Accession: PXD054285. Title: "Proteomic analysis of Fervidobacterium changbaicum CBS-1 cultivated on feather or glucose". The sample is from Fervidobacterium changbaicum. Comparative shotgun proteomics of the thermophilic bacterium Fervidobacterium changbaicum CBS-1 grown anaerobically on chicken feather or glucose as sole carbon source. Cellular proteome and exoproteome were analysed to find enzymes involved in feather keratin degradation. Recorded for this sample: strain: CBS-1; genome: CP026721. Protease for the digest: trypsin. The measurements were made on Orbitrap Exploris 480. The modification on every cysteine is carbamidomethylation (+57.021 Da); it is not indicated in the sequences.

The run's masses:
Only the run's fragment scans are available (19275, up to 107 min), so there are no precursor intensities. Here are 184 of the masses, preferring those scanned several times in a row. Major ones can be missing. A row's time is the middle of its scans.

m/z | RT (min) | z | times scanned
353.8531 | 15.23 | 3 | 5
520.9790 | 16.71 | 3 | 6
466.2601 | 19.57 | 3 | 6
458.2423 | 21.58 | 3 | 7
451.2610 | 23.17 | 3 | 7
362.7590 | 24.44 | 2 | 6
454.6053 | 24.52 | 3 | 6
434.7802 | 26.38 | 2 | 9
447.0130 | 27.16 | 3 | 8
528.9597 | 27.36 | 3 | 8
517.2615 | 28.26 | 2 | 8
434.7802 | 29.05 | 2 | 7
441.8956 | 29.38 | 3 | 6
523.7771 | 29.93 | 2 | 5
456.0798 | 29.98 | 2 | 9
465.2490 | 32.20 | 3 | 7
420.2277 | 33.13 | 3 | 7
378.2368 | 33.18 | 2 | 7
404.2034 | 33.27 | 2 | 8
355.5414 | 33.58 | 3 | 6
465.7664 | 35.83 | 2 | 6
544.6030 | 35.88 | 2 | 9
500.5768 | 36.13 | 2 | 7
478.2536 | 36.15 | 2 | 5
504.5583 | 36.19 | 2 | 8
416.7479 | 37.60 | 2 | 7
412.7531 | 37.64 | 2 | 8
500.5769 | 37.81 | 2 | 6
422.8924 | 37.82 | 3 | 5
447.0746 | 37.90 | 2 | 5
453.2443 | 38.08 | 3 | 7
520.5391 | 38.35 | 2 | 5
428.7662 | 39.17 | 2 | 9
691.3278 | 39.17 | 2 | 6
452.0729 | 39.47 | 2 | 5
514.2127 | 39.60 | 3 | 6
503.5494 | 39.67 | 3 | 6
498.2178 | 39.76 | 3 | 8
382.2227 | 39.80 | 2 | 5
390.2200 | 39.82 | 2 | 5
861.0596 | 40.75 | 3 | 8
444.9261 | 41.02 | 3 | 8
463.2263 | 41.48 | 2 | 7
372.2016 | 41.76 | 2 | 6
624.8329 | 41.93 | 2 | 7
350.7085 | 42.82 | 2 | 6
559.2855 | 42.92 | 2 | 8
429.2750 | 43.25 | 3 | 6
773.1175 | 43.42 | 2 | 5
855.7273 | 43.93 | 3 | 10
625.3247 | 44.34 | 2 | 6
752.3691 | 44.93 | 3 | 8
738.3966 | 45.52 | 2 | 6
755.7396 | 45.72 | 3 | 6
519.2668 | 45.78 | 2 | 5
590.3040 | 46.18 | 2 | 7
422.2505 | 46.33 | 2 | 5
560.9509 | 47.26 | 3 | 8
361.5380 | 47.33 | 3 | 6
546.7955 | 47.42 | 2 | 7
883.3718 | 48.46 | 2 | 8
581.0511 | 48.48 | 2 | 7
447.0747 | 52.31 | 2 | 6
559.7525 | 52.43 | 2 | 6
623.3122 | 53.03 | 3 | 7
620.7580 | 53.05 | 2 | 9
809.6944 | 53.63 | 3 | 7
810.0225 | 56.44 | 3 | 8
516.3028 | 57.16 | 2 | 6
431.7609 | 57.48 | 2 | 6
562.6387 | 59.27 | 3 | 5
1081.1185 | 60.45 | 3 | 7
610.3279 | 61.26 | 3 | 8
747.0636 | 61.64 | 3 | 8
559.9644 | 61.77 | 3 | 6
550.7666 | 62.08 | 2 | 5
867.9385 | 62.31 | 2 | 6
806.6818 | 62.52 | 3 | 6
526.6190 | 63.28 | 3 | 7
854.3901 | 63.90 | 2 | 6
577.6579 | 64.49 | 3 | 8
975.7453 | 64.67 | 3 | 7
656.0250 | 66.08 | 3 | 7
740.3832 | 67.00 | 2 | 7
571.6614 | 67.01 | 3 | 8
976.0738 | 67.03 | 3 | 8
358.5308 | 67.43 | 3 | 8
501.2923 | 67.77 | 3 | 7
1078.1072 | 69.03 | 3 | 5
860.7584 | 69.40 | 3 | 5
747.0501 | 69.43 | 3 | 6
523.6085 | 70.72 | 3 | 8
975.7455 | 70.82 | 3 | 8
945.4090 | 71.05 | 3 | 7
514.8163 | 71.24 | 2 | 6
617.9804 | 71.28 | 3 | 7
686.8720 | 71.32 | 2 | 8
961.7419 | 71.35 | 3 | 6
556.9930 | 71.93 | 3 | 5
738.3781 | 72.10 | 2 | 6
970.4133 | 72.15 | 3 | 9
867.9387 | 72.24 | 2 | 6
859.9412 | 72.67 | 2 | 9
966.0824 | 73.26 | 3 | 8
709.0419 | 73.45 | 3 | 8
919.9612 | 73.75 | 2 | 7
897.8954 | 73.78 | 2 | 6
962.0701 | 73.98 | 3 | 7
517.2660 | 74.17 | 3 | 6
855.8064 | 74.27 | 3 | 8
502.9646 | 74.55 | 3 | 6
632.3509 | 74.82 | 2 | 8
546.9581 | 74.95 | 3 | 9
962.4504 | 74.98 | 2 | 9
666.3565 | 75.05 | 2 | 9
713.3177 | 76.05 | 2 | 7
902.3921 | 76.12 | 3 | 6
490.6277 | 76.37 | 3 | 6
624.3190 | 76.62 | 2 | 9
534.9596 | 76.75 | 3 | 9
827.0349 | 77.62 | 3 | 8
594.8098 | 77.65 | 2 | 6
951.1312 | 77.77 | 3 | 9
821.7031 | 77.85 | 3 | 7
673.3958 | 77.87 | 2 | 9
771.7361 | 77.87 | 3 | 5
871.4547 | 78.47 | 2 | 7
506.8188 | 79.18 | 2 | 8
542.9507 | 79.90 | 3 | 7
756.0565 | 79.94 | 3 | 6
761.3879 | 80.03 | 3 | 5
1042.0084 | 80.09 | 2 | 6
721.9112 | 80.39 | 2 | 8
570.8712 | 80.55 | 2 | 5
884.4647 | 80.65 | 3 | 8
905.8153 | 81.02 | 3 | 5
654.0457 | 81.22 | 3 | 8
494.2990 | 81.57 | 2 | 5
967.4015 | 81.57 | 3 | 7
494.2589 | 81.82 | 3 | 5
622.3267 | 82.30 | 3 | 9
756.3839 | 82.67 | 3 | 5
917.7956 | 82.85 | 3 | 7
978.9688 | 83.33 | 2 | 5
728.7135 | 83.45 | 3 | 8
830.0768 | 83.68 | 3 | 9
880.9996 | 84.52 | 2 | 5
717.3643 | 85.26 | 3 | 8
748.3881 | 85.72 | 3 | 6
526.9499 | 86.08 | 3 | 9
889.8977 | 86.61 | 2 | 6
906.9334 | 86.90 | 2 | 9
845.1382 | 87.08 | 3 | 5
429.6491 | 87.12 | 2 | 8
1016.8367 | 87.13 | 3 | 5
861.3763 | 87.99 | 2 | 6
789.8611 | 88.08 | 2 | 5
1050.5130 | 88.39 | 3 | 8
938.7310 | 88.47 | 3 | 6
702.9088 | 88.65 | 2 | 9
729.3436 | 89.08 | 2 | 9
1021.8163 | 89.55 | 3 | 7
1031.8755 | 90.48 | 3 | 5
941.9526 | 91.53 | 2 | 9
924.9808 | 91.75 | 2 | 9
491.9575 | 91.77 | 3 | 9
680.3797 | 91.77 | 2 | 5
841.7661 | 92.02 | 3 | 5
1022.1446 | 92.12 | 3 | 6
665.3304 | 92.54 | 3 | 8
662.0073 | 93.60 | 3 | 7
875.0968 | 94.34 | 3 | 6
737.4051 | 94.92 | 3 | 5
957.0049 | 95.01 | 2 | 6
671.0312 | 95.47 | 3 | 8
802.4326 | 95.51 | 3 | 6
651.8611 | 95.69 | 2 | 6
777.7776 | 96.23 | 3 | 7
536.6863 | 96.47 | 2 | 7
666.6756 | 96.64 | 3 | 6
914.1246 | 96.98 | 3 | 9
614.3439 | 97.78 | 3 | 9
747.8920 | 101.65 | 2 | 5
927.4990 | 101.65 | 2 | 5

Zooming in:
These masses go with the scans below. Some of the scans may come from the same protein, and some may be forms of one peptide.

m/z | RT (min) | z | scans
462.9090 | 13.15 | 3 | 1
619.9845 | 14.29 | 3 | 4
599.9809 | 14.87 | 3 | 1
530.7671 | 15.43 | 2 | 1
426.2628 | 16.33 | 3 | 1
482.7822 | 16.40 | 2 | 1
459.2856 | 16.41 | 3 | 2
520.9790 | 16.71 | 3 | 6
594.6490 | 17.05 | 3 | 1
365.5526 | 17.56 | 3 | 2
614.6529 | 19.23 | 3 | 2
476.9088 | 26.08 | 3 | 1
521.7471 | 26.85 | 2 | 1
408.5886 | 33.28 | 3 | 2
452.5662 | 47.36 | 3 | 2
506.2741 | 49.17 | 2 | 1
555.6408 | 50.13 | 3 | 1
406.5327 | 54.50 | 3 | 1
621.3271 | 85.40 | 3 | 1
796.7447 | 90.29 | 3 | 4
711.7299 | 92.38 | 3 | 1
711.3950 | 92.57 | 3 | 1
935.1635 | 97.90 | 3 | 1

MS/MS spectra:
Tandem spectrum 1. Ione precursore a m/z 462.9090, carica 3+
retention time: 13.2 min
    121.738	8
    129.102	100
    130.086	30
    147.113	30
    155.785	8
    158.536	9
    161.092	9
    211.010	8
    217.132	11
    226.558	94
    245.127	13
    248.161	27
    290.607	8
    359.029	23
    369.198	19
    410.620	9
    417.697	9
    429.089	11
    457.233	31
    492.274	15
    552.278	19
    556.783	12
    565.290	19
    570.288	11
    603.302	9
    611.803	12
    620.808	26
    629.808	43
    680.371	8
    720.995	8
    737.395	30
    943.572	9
Annotation: y1-H2O = 129.102 | y1-NH3 = 130.086 | y1 = 147.113 | y2 = 248.161 | precursor-NH3 3+ = 457.233 | y4 = 492.274 | y10-NH3 2+ = 556.783 | y10 2+ = 565.290 | b10 2+ = 570.288 | b11-H2O 2+ = 611.803 | b11 2+ = 620.808 | y11 2+ = 629.808
Peptide: KEEGGRHTPFTK
Certainty: fairly confident
Protein: Elongation factor Tu (tuf, A0ABX5QRM1)

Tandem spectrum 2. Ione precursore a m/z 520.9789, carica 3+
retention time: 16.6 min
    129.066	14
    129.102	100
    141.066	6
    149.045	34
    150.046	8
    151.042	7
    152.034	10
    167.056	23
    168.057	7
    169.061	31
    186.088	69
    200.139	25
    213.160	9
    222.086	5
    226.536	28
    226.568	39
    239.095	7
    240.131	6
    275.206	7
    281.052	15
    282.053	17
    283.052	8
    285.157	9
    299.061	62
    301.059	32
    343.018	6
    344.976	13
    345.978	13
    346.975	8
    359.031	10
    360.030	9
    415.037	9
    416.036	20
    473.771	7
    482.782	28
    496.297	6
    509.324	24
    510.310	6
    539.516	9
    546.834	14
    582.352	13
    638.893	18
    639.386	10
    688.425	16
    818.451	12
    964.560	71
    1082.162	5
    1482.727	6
Annotation: y1-H2O = 129.102 | b2-NH3 = 169.061 | b2 = 186.088 | y2 = 275.206 | b3 = 285.157 | y9-H2O 2+ = 473.771 | y9 2+ = 482.782 | y4 = 509.324 | y10 2+ = 546.834 | y11 2+ = 582.352 | y12 2+ = 638.893 | y13 2+ = 688.425 | y9 = 964.560
Peptide: GQVLAKPGSITPHKK
Certainty: confident
Protein: Elongation factor Tu (tuf, A0ABX5QRM1)

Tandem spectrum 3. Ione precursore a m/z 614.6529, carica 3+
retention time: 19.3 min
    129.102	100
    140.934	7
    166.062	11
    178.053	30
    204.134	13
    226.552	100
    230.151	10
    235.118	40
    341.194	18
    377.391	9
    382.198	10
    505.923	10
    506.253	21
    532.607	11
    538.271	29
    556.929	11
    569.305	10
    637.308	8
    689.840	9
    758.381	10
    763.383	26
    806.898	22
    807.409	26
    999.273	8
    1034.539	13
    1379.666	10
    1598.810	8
Annotation: y1-H2O = 129.102 | y2 = 204.134 | b2 = 230.151 | y3 = 341.194 | y7 2+ = 382.198 | y14 3+ = 505.923 | y15 3+ = 538.271 | y5 = 569.305 | y13 2+ = 689.840 | y14 2+ = 758.381 | y7 = 763.383 | y15 2+ = 806.898 | y10 = 1034.539
Peptide: TKPHMNVGTIGHIDHGK
Certainty: confident
Protein: Elongation factor Tu (tuf, A0ABX5QRM1)

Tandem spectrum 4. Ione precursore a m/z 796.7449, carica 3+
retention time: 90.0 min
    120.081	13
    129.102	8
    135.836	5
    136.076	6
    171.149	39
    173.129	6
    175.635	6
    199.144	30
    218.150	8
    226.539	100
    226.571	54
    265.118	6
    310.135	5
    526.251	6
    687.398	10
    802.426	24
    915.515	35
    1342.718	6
Annotation: imm. F = 120.081 | y1-H2O = 129.102 | imm. Y = 136.076 | a2 = 171.149 | b2 = 199.144 | y2 = 218.150 | internal TY = 265.118 | y6 = 687.398 | y7 = 802.426 | y8 = 915.515 | y13-H2O = 1342.718
Peptide: VVFTTYSETSTGTVIDLENIAK
Certainty: tentative

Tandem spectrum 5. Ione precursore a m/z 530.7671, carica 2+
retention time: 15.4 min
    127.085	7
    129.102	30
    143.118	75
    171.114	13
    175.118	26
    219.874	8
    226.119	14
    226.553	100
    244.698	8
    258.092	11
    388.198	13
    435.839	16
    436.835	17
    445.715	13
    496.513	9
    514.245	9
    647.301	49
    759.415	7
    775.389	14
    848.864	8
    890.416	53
Annotation: a2 = 143.118 | b2 = 171.114 | y1 = 175.118 | y6 2+ = 388.198 | y7 2+ = 445.715 | y5 = 647.301 | y6 = 775.389 | y7 = 890.416
Peptide: GIDKDEVER
Certainty: confident
Protein: Elongation factor Tu (tuf, A0ABX5QRM1)

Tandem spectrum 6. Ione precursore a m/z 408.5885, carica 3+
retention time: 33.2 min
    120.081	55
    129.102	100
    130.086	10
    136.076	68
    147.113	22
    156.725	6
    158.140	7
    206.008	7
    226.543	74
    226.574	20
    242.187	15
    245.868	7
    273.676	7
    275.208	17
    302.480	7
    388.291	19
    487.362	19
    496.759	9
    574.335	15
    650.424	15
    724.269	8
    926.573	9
Annotation: imm. F = 120.081 | y1-H2O = 129.102 | y1-NH3 = 130.086 | imm. Y = 136.076 | y1 = 147.113 | internal LK = 242.187 | y2 = 275.208 | y3 = 388.291 | y4 = 487.362 | b5 = 574.335 | y5 = 650.424
Peptide: FKANIYVLKK
Certainty: confident
Protein: Elongation factor Tu (tuf, A0ABX5QRM1)

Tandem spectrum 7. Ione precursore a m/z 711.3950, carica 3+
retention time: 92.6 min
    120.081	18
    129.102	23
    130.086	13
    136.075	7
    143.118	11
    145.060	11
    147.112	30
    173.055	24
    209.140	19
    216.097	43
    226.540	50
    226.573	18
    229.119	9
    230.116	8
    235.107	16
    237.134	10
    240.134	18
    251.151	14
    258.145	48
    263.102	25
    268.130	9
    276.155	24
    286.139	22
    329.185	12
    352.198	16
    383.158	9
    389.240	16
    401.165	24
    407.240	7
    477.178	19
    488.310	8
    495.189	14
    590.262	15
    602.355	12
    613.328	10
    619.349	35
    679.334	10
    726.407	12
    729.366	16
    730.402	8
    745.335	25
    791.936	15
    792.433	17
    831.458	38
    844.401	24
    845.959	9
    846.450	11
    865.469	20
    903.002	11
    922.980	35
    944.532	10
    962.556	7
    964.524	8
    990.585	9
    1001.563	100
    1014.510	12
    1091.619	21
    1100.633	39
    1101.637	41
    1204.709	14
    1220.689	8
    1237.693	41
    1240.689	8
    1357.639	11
Annotation: imm. F = 120.081 | y1-H2O = 129.102 | y1-NH3 = 130.086 | y1 = 147.112 | b2 = 216.097 | b3 = 329.185 | y16 2+ = 845.959 | y9 = 990.585 | y10 = 1091.619 | y11 = 1204.709
Peptide: TNIIGTDNVLTAAIEFGVRK
Certainty: fairly confident
Likely also present: DGIDFMTIHVGITQNVLEK (3+, m/z 710.70): b2 = 173.055 | y2 = 276.155 | b3 = 286.139 | y3 = 389.240 | b4 = 401.165 | y4 = 488.310 | y5 = 602.355 | y7 = 831.458 | y9 = 1001.563 | y10 = 1100.633 | y11 = 1237.693

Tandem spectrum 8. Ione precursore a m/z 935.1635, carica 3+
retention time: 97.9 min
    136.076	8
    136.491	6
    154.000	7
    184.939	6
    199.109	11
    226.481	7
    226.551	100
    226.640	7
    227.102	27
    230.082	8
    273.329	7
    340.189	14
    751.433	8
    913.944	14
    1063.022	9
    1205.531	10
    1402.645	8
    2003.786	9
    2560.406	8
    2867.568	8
Annotation: y17 2+ = 913.944 | y20 2+ = 1063.022 | y13 = 1402.645
Peptide: IIPEILALNPDVLVVTGDHSTPCAMK
Certainty: tentative

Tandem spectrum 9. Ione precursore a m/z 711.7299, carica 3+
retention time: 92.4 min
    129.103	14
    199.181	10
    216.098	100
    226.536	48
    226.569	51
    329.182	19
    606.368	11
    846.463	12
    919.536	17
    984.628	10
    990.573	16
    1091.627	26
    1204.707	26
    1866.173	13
Annotation: y1-H2O = 129.103 | b2 = 216.098 | b3 = 329.182 | y5 = 606.368 | y8 = 919.536 | y9 = 990.573 | y10 = 1091.627 | y11 = 1204.707
Peptide: TNIIGTDNVLTAAIEFGVRK with an M+1 precursor
Certainty: fairly confident

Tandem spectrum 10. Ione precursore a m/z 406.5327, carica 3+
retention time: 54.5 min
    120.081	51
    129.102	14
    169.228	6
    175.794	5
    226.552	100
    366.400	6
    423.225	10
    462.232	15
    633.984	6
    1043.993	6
Annotation: imm. F = 120.081 | y1-H2O = 129.102 | y3 = 423.225 | b4 = 462.232
Peptide: KGEFEGFFEK
Certainty: tentative
Protein: glutamate formimidoyltransferase (ftcD, A0ABX5QQN5), if the peptide is right

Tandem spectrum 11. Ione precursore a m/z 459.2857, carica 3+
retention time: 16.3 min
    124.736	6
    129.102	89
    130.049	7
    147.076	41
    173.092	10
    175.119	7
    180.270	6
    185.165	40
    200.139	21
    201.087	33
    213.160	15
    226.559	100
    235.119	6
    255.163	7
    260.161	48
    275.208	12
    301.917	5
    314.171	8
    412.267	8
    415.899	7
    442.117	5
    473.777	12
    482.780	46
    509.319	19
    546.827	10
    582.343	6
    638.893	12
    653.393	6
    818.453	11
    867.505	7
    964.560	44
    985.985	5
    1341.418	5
Against scan 2, the neutral mass is about 185.08 Da lighter. Recurring here: scan 2's y2, y4, y9, y9 2+, y10 2+, y11 2+ and y12 2+.
Annotation: y1-H2O = 129.102 | a2 = 185.165 | b2 = 213.160 | y4 2+ = 255.163 | y2 = 275.208 | y3 = 412.267 | y9-H2O 2+ = 473.777 | y9 2+ = 482.780 | y4 = 509.319 | y10 2+ = 546.827 | y11 2+ = 582.343 | y12 2+ = 638.893 | b7 = 653.393 | y8 = 867.505 | y9 = 964.560
Peptide: VLAKPGSITPHKK
Certainty: confident
Protein: Elongation factor Tu (tuf, A0ABX5QRM1)

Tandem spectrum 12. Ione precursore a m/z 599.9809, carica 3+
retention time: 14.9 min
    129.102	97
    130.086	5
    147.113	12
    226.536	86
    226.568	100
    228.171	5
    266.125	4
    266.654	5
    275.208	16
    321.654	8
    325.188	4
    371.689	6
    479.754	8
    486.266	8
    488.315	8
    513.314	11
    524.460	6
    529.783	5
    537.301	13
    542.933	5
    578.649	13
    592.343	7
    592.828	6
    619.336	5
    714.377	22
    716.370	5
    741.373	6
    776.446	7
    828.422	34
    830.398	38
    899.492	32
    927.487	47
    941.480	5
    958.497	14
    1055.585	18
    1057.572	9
Annotation: b5 2+ = 321.654 | y8 2+ = 479.754 | y4 = 513.314 | precursor-CH4SO 3+ = 578.649 | b6 = 741.373 | b7-CH4SO = 776.446 | y7 = 830.398 | y8-NH3 = 941.480 | y8 = 958.497 | y9 = 1057.572
Peptide: KM[Oxidation]HQTVVKDDSPQIR
Certainty: fairly confident

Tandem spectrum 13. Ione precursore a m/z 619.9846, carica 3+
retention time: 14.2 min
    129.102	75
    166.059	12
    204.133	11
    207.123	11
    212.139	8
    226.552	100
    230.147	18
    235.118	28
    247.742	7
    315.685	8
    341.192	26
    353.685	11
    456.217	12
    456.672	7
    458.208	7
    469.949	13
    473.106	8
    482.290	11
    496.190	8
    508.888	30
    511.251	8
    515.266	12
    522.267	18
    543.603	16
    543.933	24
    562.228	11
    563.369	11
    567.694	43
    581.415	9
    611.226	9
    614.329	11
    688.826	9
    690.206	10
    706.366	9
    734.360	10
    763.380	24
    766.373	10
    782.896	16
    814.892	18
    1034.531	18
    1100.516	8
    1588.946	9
Compared with scan 3, this peptide measures about 16.00 Da heavier. The peaks in common include that scan's b2, y2, y3, y7 and y10. Moved by the same mass, divided by the ion's charge: that scan's y14 2+ to 766.373, y14 3+ to 511.251, y15 2+ to 814.892, y15 3+ to 543.603.
Annotation: y1-H2O = 129.102 | y2 = 204.133 | b2-H2O = 212.139 | b2 = 230.147 | y3 = 341.192 | y6 2+ = 353.685 | y4 = 456.217 | internal PHM[Oxidation]N = 496.190 | y14 3+ = 511.251 | y15 3+ = 543.603 | y15 3+ iso1 = 543.933 | y13-H2O 2+ = 688.826 | y6 = 706.366 | y7 = 763.380 | y14 2+ = 766.373 | y15-CH4SO 2+ = 782.896 | y15 2+ = 814.892 | y10 = 1034.531
Peptide: TKPHM[Oxidation]NVGTIGHIDHGK
Certainty: confident
Protein: Elongation factor Tu (tuf, A0ABX5QRM1)

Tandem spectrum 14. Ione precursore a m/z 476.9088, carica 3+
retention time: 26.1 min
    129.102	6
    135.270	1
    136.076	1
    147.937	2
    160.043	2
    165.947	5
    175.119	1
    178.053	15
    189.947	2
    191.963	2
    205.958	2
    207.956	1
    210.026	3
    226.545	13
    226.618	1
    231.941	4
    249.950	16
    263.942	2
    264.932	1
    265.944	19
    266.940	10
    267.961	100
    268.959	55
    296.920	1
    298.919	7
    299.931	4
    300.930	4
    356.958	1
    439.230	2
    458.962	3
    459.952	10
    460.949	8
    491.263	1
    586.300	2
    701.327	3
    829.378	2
Annotation: imm. Y = 136.076 | y1 = 175.119 | y3 = 439.230 | y4 = 586.300 | y5 = 701.327 | y6 = 829.378
Peptide: KDDLKQDFYTR
Certainty: fairly confident

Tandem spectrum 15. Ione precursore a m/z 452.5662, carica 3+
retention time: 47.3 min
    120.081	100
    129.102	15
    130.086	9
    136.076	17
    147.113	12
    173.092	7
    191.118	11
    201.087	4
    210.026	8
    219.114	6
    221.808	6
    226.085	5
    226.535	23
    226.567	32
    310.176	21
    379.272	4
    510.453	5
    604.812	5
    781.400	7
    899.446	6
Annotation: imm. F = 120.081 | y1-H2O = 129.102 | y1-NH3 = 130.086 | imm. Y = 136.076 | y1 = 147.113 | internal AE-CO = 173.092 | a2 = 191.118 | internal AE = 201.087 | b2 = 219.114 | y2 = 310.176 | y10 2+ = 604.812
Peptide: FAENLDKLDYK
Certainty: confident
Protein: Uncharacterized protein (CBS1_07155, A0AAE5XCQ6)

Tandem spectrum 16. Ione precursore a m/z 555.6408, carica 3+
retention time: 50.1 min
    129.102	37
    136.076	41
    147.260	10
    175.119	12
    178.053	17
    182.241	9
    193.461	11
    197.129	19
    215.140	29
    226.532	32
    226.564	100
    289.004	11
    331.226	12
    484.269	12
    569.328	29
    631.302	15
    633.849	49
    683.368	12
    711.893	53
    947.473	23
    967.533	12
Annotation: y1 = 175.119 | a2 = 215.140 | y10 2+ = 569.328 | y11 2+ = 633.849 | y13 2+ = 711.893 | y8 = 967.533
Peptide: ELGVEAVIIGHSERR
Certainty: fairly confident

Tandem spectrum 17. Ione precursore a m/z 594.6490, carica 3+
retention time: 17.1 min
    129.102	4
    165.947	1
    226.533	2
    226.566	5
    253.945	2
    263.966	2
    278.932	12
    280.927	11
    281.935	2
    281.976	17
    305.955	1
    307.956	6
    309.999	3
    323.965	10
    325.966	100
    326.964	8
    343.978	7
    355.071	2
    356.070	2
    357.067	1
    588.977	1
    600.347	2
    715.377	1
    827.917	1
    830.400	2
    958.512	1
Annotation: precursor-NH3 3+ = 588.977 | y5 = 600.347 | y6 = 715.377 | y7 = 830.400 | y8 = 958.512
Peptide: KMHQTVVKDDSPQIR
Certainty: fairly confident

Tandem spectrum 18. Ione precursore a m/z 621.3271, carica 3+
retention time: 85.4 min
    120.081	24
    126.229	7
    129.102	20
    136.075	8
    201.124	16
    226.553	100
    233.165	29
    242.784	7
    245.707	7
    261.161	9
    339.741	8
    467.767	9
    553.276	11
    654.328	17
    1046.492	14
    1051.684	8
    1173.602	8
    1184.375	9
Annotation: imm. F = 120.081 | imm. Y = 136.075 | a2 = 233.165 | b2 = 261.161 | y5 = 553.276 | y6 = 654.328 | y10 = 1173.602
Peptide: LFEVSIKDYLTGAYSR
Certainty: fairly confident

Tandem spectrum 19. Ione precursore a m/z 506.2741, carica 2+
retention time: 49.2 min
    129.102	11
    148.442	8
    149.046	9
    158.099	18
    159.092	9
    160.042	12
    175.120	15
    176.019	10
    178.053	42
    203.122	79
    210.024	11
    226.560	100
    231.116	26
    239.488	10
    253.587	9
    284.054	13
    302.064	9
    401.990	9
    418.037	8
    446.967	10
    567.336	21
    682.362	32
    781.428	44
Annotation: y1 = 175.120 | a2 = 203.122 | b2 = 231.116 | y5 = 567.336 | y6 = 682.362 | y7 = 781.428
Peptide: MVVDAAIHR
Certainty: confident

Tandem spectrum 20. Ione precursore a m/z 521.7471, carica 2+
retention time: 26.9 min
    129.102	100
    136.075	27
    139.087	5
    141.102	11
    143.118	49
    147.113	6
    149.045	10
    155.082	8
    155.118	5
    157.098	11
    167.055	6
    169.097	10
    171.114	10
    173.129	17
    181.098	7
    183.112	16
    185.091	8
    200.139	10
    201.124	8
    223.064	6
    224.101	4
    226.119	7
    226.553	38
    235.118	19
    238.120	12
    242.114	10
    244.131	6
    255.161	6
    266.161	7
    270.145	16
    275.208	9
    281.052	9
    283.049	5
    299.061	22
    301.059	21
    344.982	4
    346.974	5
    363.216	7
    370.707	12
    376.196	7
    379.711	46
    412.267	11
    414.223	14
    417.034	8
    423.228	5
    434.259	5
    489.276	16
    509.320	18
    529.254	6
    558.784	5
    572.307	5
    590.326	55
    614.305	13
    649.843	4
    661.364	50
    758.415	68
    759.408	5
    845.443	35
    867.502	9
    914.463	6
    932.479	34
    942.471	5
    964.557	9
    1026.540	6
Annotation: none made
Peptide: unknown

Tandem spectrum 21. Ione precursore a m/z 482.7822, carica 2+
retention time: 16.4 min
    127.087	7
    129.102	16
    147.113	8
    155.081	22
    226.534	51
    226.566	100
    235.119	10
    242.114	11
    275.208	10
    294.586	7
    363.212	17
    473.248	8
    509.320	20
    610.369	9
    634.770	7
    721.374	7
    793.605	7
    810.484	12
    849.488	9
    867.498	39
Compared with scan 11, the neutral mass is about 411.29 Da lighter. Recurring here: that scan's y2, y4 and y8. Shifted by that mass: that scan's b7 to 242.114 (b3 here).
Annotation: a2 = 127.087 | y1-H2O = 129.102 | y1 = 147.113 | b2 = 155.081 | b3 = 242.114 | y2 = 275.208 | internal PHK = 363.212 | y4 = 509.320 | y5 = 610.369 | y7 = 810.484 | y8-H2O = 849.488 | y8 = 867.498
Peptide: PGSITPHKK
Certainty: confident
Protein: Elongation factor Tu (tuf, A0ABX5QRM1)

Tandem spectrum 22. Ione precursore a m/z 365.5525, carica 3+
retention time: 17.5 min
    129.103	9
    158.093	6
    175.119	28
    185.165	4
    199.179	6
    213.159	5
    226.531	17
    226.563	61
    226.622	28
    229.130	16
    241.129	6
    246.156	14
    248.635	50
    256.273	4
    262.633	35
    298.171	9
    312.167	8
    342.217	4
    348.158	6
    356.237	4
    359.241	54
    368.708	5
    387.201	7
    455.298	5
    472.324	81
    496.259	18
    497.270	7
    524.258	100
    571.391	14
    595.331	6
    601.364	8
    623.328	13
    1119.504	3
Annotation: y1-NH3 = 158.093 | y1 = 175.119 | internal VL-CO = 185.165 | internal VL = 213.159 | y2-NH3 = 229.130 | b2-NH3 = 241.129 | y2 = 246.156 | b4 2+ = 262.633 | b5 2+ = 312.167 | y3-NH3 = 342.217 | y3 = 359.241 | b6 2+ = 368.708 | b3 = 387.201 | y4-NH3 = 455.298 | y4 = 472.324 | b4 = 524.258 | y5 = 571.391 | a5 = 595.331 | b5 = 623.328
Peptide: TREHVLLAR
Certainty: confident
Protein: Elongation factor Tu (tuf, A0ABX5QRM1)

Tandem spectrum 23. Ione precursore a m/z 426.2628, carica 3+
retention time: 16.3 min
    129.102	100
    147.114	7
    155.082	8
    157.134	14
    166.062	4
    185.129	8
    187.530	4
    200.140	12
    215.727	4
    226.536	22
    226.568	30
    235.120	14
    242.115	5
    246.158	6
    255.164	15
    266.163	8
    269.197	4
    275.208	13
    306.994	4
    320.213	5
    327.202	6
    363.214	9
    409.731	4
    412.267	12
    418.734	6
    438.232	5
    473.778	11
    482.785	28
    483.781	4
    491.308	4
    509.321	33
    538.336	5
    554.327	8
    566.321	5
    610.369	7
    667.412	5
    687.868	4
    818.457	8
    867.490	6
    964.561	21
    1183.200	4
Relative to scan 11, the neutral mass is about 99.07 Da lighter. Shared peaks include scan 11's y2, y3, y4, y4 2+, y9 and y9 2+. Shifted by that mass: scan 11's b7 to 554.327 (b6 here).
Annotation: y1-H2O = 129.102 | y1 = 147.114 | a2 = 157.134 | b2 = 185.129 | internal PGS = 242.115 | y4 2+ = 255.164 | y2 = 275.208 | internal PHK = 363.214 | y3 = 412.267 | y9-H2O 2+ = 473.778 | y9 2+ = 482.785 | y4-H2O = 491.308 | y4 = 509.321 | b6 = 554.327 | y5 = 610.369 | b7 = 667.412 | y9 = 964.561
Peptide: LAKPGSITPHKK
Certainty: confident
Protein: Elongation factor Tu (tuf, A0ABX5QRM1)

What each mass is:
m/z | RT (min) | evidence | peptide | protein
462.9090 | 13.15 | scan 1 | KEEGGRHTPFTK | tuf
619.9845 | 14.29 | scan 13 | TKPHM[Oxidation]NVGTIGHIDHGK | tuf
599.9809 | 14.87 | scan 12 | KM[Oxidation]HQTVVKDDSPQIR | -
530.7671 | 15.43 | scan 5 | GIDKDEVER | tuf
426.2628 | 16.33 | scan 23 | LAKPGSITPHKK | tuf
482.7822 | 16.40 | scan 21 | PGSITPHKK | tuf
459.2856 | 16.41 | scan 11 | VLAKPGSITPHKK | tuf
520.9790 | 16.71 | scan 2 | GQVLAKPGSITPHKK | tuf
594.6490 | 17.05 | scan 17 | KMHQTVVKDDSPQIR | -
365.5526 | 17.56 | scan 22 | TREHVLLAR | tuf
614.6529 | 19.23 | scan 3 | TKPHMNVGTIGHIDHGK | tuf
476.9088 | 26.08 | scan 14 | KDDLKQDFYTR | -
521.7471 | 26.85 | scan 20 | unknown | -
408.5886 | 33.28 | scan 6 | FKANIYVLKK | tuf
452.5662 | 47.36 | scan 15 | FAENLDKLDYK | Uncharacterized protein (A0AAE5XCQ6)
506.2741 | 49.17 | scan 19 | MVVDAAIHR | -
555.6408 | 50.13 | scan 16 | ELGVEAVIIGHSERR | -
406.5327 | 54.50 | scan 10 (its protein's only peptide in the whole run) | KGEFEGFFEK (uncertain) | ftcD, if the peptide is right (rests on one peptide)
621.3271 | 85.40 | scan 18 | LFEVSIKDYLTGAYSR | -
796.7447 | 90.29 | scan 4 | VVFTTYSETSTGTVIDLENIAK (uncertain) | -
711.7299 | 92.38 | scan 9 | TNIIGTDNVLTAAIEFGVRK with an M+1 precursor | -
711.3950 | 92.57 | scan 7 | TNIIGTDNVLTAAIEFGVRK | -
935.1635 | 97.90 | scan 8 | IIPEILALNPDVLVVTGDHSTPCAMK (uncertain) | -

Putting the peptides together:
- Scans 1, 2, 3, 5, 6, 11, 13, 21, 22 and 23: 9 peptides of Elongation factor Tu (tuf, A0ABX5QRM1). These scans cover residues 9-25, 116-124 and 286-330 of its 400 residues.